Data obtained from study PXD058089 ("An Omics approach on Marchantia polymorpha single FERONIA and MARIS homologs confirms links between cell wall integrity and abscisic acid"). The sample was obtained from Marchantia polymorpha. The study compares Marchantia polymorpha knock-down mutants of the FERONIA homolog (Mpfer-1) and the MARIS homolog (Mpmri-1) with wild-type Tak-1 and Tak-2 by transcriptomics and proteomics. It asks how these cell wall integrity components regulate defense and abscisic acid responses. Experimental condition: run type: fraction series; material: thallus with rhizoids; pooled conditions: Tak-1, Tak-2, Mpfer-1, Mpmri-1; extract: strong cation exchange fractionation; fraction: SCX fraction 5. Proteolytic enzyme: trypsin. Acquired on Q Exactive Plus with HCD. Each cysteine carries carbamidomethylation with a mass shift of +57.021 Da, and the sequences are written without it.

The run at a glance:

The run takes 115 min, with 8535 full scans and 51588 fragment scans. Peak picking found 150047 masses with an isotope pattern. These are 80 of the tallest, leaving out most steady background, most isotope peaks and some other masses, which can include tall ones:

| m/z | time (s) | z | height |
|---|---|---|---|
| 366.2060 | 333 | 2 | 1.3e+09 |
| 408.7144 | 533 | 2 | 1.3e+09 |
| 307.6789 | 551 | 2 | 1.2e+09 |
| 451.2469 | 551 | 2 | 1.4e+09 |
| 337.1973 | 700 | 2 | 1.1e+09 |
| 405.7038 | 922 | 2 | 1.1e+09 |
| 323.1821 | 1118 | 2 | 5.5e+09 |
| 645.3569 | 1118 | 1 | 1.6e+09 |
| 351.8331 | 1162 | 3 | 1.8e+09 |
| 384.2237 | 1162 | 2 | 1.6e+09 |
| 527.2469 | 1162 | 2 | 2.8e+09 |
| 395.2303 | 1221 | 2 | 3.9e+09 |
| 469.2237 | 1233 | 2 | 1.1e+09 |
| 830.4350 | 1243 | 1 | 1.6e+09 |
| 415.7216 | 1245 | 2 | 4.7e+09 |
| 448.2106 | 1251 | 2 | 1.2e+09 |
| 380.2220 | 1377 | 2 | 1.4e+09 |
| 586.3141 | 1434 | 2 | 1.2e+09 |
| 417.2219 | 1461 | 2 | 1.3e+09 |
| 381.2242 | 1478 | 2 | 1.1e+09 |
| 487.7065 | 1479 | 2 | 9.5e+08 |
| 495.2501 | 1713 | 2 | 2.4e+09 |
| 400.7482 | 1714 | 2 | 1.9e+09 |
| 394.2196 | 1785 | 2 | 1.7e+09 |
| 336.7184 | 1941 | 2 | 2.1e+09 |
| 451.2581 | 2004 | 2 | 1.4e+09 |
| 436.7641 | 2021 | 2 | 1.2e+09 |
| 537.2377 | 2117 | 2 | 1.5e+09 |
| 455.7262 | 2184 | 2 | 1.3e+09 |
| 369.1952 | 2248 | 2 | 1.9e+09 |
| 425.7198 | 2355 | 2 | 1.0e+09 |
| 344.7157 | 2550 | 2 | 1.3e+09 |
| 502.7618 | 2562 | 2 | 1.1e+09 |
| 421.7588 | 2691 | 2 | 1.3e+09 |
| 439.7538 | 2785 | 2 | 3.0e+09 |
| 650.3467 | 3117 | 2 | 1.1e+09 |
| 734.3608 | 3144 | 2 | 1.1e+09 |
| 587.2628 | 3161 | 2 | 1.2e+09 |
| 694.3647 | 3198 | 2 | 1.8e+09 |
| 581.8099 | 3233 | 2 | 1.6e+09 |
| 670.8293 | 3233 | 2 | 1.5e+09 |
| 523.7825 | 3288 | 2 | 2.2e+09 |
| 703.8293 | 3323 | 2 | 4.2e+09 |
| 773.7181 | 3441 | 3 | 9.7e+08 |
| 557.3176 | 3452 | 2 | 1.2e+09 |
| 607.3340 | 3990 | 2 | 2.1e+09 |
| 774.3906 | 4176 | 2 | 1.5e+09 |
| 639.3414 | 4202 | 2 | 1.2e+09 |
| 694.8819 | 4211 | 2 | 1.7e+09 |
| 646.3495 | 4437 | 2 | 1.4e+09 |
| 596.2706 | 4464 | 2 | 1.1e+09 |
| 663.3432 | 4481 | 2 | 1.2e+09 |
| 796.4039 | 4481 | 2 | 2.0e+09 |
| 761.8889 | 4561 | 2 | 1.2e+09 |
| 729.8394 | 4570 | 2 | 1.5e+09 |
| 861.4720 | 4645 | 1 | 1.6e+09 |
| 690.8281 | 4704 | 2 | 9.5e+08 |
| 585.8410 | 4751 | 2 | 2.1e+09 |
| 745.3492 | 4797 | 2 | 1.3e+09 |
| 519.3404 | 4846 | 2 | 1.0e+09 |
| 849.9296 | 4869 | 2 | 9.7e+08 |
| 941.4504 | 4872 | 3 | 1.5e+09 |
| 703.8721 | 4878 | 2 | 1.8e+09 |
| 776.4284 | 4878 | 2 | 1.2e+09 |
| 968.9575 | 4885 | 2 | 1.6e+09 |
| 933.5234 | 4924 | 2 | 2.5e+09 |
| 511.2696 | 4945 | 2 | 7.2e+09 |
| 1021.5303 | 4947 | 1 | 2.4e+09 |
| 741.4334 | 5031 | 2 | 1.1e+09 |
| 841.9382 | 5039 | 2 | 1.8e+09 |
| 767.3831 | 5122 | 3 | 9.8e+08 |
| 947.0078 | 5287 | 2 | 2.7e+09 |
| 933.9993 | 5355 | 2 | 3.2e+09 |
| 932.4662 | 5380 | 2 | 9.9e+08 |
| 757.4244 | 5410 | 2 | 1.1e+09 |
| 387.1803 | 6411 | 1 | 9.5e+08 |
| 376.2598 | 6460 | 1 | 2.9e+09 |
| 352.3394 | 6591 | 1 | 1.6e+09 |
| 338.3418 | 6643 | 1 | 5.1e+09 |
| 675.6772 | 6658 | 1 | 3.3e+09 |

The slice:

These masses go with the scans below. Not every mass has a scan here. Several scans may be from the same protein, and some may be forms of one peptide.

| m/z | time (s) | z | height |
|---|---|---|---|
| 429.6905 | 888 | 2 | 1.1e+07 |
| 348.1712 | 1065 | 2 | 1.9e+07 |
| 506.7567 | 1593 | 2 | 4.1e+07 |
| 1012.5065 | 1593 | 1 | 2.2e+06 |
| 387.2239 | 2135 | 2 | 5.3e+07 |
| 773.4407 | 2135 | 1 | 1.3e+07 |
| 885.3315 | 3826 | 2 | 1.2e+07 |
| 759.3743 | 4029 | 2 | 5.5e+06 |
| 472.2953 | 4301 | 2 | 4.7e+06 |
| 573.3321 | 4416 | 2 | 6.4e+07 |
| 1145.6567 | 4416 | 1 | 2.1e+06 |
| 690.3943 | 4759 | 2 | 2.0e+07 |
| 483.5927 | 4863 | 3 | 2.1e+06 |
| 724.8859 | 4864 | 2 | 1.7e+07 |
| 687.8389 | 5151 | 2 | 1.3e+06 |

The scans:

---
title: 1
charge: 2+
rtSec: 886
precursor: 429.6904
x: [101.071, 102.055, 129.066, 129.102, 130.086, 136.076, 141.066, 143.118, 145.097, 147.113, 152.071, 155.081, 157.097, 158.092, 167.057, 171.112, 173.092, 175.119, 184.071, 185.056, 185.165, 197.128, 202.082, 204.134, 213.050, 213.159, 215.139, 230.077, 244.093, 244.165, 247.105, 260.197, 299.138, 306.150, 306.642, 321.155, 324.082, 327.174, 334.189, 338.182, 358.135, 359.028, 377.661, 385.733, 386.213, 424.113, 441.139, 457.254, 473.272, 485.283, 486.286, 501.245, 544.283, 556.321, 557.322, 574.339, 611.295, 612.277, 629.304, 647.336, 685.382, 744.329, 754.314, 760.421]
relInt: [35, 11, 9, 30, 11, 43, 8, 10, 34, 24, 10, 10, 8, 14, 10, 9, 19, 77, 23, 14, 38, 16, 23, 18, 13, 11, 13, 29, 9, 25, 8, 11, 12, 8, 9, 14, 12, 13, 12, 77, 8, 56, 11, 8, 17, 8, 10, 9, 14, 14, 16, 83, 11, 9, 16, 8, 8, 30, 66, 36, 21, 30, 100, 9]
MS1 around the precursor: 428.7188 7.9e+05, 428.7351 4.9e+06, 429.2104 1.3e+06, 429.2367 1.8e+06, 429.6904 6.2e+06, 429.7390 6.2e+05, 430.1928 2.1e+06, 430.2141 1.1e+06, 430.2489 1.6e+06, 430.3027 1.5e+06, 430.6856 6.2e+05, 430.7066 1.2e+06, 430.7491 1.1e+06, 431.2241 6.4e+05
Ions assigned:
175.119 → y1
386.213 → y4
457.254 → y5
629.304 → y7
744.329 → y8
230.077 → b3
158.092 → y1-17
611.295 → y7-18
612.277 → y7-17
306.150 → y7-18^2
306.642 → y7-17^2
202.082 → a3
244.093 → internal DGA
Likeliest peptide: GGDDGAGPGR [65%]
Protein: Uncharacterized protein (AXG93_777s1010, A0A176VNW2), if the peptide is right

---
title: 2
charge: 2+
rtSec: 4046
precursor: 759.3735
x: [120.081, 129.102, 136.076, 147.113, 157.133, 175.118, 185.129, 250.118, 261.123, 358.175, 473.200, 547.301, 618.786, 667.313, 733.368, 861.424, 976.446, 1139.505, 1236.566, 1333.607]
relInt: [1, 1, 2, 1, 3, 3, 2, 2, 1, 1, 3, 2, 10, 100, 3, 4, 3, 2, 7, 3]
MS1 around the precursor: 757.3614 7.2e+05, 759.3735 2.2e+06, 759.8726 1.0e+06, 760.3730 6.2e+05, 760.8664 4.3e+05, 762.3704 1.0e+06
Ions assigned:
175.118 → y1
547.301 → y4
733.368 → y6
861.424 → y7
976.446 → y8
1139.505 → y9
1236.566 → y10
618.786 → y10^2
1333.607 → y11
667.313 → y11^2
185.129 → b2
157.133 → a2
261.123 → internal PY
358.175 → internal PPY
473.200 → internal PPYD
136.076 → immonium Y
Likeliest peptide: ALPPYDQGEICVR [99%]
Protein: 4-coumarate--CoA ligase (AXG93_1513s1030, A0A176W9L3)

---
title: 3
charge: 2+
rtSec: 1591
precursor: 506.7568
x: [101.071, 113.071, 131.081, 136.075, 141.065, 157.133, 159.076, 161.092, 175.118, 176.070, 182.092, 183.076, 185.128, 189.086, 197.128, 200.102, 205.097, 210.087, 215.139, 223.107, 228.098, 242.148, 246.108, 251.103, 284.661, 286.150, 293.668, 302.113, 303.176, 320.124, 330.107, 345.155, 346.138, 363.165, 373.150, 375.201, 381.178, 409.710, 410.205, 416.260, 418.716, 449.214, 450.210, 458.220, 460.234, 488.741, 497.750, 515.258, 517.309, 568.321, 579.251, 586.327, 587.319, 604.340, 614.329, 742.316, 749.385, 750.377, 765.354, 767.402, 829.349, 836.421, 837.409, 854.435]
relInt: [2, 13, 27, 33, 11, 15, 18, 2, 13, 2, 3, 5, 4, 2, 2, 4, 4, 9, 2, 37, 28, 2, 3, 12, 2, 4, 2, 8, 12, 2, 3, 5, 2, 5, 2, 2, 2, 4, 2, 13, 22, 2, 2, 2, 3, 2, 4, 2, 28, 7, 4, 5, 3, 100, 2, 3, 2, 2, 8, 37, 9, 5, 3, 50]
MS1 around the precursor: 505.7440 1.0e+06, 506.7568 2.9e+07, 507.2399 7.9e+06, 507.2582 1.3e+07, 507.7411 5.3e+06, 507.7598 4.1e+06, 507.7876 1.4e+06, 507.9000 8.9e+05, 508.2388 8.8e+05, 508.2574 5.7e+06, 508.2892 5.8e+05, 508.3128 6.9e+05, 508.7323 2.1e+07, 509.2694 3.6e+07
Ions assigned:
175.118 → y1
303.176 → y2
416.260 → y3
517.309 → y4
604.340 → y5
767.402 → y6
854.435 → y7
159.076 → b2
246.108 → b3
286.150 → y2-17
586.327 → y5-18
587.319 → y5-17
293.668 → y5-18^2
749.385 → y6-18
750.377 → y6-17
375.201 → y6-18^2
836.421 → y7-18
837.409 → y7-17
418.716 → y7-18^2
141.065 → b2-18
228.098 → b3-18
131.081 → a2
497.750 → parent-18^2
161.092 → internal TS-28
189.086 → internal TS
197.128 → internal TL-18
215.139 → internal TL
223.107 → internal SY-28
242.148 → internal LQ
251.103 → internal SY
101.071 → immonium Q
136.075 → immonium Y
Likeliest peptide: GTSYSTLQR [99%]
Protein: Uncharacterized protein (AXG93_3384s1200, A0A176WHL7)

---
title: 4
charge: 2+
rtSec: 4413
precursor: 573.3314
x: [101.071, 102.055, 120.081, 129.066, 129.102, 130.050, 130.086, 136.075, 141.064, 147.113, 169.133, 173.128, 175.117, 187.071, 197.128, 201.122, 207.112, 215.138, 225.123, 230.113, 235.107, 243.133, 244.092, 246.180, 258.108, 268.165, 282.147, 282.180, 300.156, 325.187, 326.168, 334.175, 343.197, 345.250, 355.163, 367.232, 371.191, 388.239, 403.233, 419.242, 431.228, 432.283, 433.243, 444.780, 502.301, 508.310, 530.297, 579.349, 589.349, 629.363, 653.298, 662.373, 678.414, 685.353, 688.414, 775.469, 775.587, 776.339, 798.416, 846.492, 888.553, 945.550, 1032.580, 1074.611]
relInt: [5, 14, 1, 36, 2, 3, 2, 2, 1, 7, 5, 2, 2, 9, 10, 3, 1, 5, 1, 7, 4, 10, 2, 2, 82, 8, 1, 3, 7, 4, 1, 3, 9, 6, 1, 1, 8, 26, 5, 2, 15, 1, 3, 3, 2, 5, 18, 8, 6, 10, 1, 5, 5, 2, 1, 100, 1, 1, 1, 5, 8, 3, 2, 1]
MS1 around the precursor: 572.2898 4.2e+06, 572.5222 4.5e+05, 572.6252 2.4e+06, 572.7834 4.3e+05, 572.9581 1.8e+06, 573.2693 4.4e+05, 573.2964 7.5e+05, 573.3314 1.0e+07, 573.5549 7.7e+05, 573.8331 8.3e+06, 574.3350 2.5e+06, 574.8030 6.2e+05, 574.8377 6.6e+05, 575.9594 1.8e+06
Ions assigned:
147.113 → y1
246.180 → y2
345.250 → y3
508.310 → y4
579.349 → y5
678.414 → y6
775.469 → y7
388.239 → y7^2
888.553 → y8
444.780 → y8^2
1074.611 → y10
129.066 → b2
258.108 → b3
371.191 → b4
129.102 → y1-18
130.086 → y1-17
101.071 → a2
230.113 → a3
343.197 → a4
169.133 → internal PV-28
187.071 → internal GE
197.128 → internal PV
207.112 → internal AY-28
215.138 → internal EL-28
225.123 → internal EL-18
235.107 → internal AY
243.133 → internal EL
268.165 → internal PVA
300.156 → internal GEL
334.175 → internal VAY
431.228 → internal PVAY
433.243 → internal VAYV
530.297 → internal PVAYV
629.363 → internal PVAYVV
102.055 → immonium E
136.075 → immonium Y
Likeliest peptide: AGELPVAYVVK [99%]
Protein: 4-coumarate--CoA ligase (AXG93_1513s1030, A0A176W9L3)

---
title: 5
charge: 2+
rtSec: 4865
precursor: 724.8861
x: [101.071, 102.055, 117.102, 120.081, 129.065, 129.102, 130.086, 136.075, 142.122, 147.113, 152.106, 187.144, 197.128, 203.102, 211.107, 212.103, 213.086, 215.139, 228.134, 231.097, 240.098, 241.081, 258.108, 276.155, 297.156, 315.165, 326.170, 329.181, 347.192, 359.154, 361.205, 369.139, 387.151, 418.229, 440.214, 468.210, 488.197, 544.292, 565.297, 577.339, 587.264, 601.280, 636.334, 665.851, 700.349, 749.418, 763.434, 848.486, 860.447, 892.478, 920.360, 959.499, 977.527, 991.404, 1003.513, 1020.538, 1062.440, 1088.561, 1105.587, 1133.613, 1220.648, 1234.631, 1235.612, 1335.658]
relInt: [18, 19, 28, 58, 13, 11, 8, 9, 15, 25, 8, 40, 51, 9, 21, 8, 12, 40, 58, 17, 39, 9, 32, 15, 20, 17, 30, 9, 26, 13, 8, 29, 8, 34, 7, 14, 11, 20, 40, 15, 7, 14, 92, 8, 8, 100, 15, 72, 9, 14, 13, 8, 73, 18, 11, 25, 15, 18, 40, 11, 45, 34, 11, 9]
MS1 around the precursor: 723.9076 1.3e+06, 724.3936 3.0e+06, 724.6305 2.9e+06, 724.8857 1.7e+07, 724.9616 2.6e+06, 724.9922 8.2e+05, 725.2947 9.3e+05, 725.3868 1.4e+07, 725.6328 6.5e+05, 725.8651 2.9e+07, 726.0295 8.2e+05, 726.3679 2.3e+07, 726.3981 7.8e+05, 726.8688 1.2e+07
Ions assigned:
147.113 → y1
276.155 → y2
347.192 → y3
418.229 → y4
565.297 → y5
636.334 → y6
749.418 → y7
848.486 → y8
977.527 → y9
1105.587 → y10
1234.631 → y11
215.139 → b2
601.280 → b5
700.349 → b6
129.102 → y1-18
130.086 → y1-17
329.181 → y3-18
1088.561 → y10-17
544.292 → y10-18^2
197.128 → b2-18
326.170 → b3-18
187.144 → a2
203.102 → internal TE-28
213.086 → internal TE-18
231.097 → internal TE
240.098 → internal EQ-18
258.108 → internal EQ
359.154 → internal TEQ
369.139 → internal EQE-18
387.151 → internal EQE
488.197 → internal TEQE
101.071 → immonium Q
102.055 → immonium E
120.081 → immonium F
Likeliest peptide: LTEQEVIAFAAEK [99%]
Protein: 4-coumarate--CoA ligase (AXG93_1513s1030, A0A176W9L3)

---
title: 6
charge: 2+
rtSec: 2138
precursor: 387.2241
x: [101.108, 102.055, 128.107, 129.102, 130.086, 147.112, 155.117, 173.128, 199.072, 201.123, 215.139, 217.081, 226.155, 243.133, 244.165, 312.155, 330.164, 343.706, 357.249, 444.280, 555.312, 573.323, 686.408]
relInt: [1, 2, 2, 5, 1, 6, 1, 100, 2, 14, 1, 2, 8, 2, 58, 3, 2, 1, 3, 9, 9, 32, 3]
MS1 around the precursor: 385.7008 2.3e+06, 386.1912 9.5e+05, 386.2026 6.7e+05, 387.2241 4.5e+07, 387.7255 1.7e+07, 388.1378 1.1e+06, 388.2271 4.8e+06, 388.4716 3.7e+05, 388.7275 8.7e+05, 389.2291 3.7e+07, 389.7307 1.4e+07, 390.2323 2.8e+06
Ions assigned:
147.112 → y1
244.165 → y2
357.249 → y3
444.280 → y4
573.323 → y5
686.408 → y6
343.706 → y6^2
201.123 → b2
330.164 → b3
129.102 → y1-18
130.086 → y1-17
226.155 → y2-18
555.312 → y5-18
312.155 → b3-18
173.128 → a2
199.072 → internal ES-18
215.139 → internal LE-28
217.081 → internal ES
243.133 → internal LE
101.108 → immonium K
102.055 → immonium E
Likeliest peptide: SLESLPK [99%]
Protein: Uncharacterized protein (AXG93_3384s1200, A0A176WHL7)

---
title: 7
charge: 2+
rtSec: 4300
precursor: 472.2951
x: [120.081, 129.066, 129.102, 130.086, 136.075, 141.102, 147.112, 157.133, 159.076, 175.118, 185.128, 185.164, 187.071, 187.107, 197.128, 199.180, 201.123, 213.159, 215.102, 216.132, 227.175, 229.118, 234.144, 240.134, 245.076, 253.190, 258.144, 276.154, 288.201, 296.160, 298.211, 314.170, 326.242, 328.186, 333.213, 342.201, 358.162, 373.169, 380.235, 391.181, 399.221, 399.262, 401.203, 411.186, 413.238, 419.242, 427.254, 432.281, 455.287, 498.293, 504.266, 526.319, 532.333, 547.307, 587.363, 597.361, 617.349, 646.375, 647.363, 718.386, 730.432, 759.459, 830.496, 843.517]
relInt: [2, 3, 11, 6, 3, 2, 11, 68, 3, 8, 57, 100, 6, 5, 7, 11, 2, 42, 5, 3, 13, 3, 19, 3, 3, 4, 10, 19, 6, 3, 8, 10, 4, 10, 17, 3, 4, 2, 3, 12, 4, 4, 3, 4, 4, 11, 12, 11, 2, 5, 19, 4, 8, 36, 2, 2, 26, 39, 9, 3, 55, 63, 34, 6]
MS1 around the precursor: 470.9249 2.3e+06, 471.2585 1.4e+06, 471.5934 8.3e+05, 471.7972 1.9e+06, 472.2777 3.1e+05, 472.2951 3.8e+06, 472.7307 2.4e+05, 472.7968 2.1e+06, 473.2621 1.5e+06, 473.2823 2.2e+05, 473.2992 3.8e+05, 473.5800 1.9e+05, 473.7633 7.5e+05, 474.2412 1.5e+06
Ions assigned:
147.112 → y1
234.144 → y2
333.213 → y3
432.281 → y4
547.307 → y5
646.375 → y6
759.459 → y7
380.235 → y7^2
830.496 → y8
185.128 → b2
298.211 → b3
129.102 → y1-18
130.086 → y1-17
216.132 → y2-18
157.133 → a2
185.164 → internal LV-28
187.107 → internal VS
213.159 → internal LV
215.102 → internal VD
314.170 → internal VDV
328.186 → internal LVD
399.221 → internal ALVD
401.203 → internal DVVS
413.238 → internal VDVV
427.254 → internal LVDV
Likeliest peptide: LALVDVVSK [99%]
Protein: 4-coumarate--CoA ligase (AXG93_1513s1030, A0A176W9L3)

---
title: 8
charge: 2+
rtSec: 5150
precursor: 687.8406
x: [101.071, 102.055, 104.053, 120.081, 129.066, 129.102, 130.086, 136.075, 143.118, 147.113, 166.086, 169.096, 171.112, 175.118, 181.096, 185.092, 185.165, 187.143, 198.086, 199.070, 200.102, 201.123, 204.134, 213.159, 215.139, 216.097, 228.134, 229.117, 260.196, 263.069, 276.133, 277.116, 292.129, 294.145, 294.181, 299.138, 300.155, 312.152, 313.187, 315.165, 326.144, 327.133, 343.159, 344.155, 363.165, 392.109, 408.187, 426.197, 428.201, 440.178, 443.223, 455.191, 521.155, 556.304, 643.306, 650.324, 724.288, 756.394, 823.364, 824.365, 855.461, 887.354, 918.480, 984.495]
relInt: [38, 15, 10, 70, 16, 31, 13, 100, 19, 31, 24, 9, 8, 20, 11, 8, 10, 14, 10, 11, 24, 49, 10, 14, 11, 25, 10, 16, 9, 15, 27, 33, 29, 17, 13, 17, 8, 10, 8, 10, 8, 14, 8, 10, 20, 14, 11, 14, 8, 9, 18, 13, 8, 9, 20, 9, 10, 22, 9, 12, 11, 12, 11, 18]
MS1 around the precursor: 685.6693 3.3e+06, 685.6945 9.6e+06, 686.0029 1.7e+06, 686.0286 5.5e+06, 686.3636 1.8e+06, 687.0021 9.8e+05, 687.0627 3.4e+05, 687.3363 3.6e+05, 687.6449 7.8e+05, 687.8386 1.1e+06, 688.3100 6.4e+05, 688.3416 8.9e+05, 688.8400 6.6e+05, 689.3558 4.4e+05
Ions assigned: no ion series assigned
Likeliest peptide: none found
Seems to contain ions of: M[Oxidation]DEEVLSDFFK, charge 2, m/z 688.31; its peaks: y1 147.113, b2 263.069, y2 294.181, b3 392.109, b4 521.155, y5 643.306, y6 756.394, y7 855.461

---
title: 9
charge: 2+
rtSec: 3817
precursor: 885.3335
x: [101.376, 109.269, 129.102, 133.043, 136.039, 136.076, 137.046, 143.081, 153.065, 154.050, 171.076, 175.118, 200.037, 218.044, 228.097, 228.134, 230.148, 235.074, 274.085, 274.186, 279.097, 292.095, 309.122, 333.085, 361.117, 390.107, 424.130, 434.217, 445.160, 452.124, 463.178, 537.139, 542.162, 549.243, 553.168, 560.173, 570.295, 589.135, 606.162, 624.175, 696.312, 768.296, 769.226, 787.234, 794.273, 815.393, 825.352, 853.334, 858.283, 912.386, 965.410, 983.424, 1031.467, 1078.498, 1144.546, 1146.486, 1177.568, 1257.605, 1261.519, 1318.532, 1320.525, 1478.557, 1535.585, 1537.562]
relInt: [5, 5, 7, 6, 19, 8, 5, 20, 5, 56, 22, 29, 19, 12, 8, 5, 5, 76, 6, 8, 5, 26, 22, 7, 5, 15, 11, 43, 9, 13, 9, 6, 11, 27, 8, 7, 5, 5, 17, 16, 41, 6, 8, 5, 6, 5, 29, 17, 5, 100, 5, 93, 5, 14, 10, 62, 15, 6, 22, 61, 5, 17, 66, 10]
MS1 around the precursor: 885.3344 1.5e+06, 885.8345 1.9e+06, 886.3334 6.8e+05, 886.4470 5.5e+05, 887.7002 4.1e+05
Ions assigned:
175.118 → y1
274.186 → y2
434.217 → y3
549.243 → y4
696.312 → y5
825.352 → y6
912.386 → y7
983.424 → y8
1146.486 → y9
1261.519 → y10
1318.532 → y11
1478.557 → y12
1535.585 → y13
768.296 → y13^2
235.074 → b2
292.095 → b3
452.124 → b4
624.175 → b6
787.234 → b7
965.410 → y8-18
171.076 → b2-64
228.097 → b3-64
274.085 → b3-18
560.173 → b6-64
606.162 → b6-18
769.226 → b7-18
794.273 → b8-64
424.130 → a4
853.334 → parent-64^2
279.097 → internal DY
333.085 → internal CGD
390.107 → internal GCGD
133.043 → immonium C(cam)
136.076 → immonium Y
Likeliest peptide: SM[Oxidation]GCGDYASEFDCVR [99%]
Protein: glucan 1,3-beta-glucosidase (MARPO_0075s0023, A0A2R6WM16)

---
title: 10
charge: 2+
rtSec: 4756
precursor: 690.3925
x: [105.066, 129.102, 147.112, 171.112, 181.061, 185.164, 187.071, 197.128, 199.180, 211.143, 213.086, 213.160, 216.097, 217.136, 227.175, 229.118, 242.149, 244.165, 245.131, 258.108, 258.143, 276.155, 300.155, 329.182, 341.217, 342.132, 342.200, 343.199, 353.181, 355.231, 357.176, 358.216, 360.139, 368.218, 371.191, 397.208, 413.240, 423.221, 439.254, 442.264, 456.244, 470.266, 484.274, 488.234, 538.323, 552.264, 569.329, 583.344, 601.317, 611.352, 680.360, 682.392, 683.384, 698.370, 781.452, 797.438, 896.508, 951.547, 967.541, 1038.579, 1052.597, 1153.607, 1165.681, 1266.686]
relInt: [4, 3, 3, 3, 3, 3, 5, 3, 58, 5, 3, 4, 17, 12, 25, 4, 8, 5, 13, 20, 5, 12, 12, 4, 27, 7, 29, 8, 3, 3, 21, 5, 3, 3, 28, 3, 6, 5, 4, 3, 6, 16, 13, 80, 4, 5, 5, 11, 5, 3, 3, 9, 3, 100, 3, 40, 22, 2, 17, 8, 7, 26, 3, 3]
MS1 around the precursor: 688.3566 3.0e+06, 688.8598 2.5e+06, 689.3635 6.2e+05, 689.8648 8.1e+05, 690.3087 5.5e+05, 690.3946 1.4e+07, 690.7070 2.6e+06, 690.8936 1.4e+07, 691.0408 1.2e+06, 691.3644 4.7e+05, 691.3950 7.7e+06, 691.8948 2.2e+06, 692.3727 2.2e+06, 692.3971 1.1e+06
Ions assigned:
147.112 → y1
276.155 → y2
488.234 → y4
601.317 → y5
698.370 → y6
797.438 → y7
896.508 → y8
967.541 → y9
1038.579 → y10
1153.607 → y11
1266.686 → y12
227.175 → b2
342.200 → b3
413.240 → b4
484.274 → b5
583.344 → b6
129.102 → y1-18
258.143 → y2-18
680.360 → y6-18
199.180 → a2
171.112 → internal AV
187.071 → internal DA
197.128 → internal VP
211.143 → internal PL
213.086 → internal PD
229.118 → internal LD
242.149 → internal AAV
258.108 → internal DAA
300.155 → internal LDA
357.176 → internal DAAV
371.191 → internal LDAA
423.221 → internal PLPD
552.264 → internal PLPDE
Likeliest peptide: ILDAAVVPLPDEK [99%]
Protein: 4-coumarate--CoA ligase (AXG93_1513s1030, A0A176W9L3)
Further peaks fit a co-eluting peptide: MIIVGSITGNSNTVAGNVPPK, charge 3, m/z 690.37; its peaks: y2 244.165, b2 245.131, y3 341.217, b3 358.216, y6 611.352, y8 781.452

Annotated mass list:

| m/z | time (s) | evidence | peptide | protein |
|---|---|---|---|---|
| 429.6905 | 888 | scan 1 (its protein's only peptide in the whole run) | GGDDGAGPGR (uncertain) | Uncharacterized protein (A0A176VNW2), if the peptide is right (rests on one peptide) |
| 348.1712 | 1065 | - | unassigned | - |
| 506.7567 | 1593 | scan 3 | GTSYSTLQR | Uncharacterized protein (A0A176WHL7) |
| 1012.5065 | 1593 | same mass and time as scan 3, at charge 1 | GTSYSTLQR | Uncharacterized protein (A0A176WHL7) |
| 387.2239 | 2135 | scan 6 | SLESLPK | Uncharacterized protein (A0A176WHL7) |
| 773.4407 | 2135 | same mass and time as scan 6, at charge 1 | SLESLPK | Uncharacterized protein (A0A176WHL7) |
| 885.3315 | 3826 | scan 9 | SM[Oxidation]GCGDYASEFDCVR | glucan 1,3-beta-glucosidase (A0A2R6WM16) |
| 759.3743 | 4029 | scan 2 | ALPPYDQGEICVR | 4-coumarate--CoA ligase (A0A176W9L3) |
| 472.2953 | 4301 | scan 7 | LALVDVVSK | 4-coumarate--CoA ligase (A0A176W9L3) |
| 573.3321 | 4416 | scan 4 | AGELPVAYVVK | 4-coumarate--CoA ligase (A0A176W9L3) |
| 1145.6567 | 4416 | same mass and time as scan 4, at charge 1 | AGELPVAYVVK | 4-coumarate--CoA ligase (A0A176W9L3) |
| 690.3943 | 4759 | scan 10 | ILDAAVVPLPDEK | 4-coumarate--CoA ligase (A0A176W9L3) |
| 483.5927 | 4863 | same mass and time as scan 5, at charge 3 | LTEQEVIAFAAEK | 4-coumarate--CoA ligase (A0A176W9L3) |
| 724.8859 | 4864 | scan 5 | LTEQEVIAFAAEK | 4-coumarate--CoA ligase (A0A176W9L3) |
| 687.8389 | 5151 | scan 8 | unassigned | - |

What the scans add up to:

- Scans 2, 4, 5, 7 and 10: 5 peptides of 4-coumarate--CoA ligase (AXG93_1513s1030, A0A176W9L3). These scans cover residues 57-65, 390-402, 472-495 and 501-513 of its 552 residues.
- Scans 3 and 6: 2 peptides of Uncharacterized protein (AXG93_3384s1200, A0A176WHL7). These scans cover residues 147-153 and 356-364 of its 489 residues.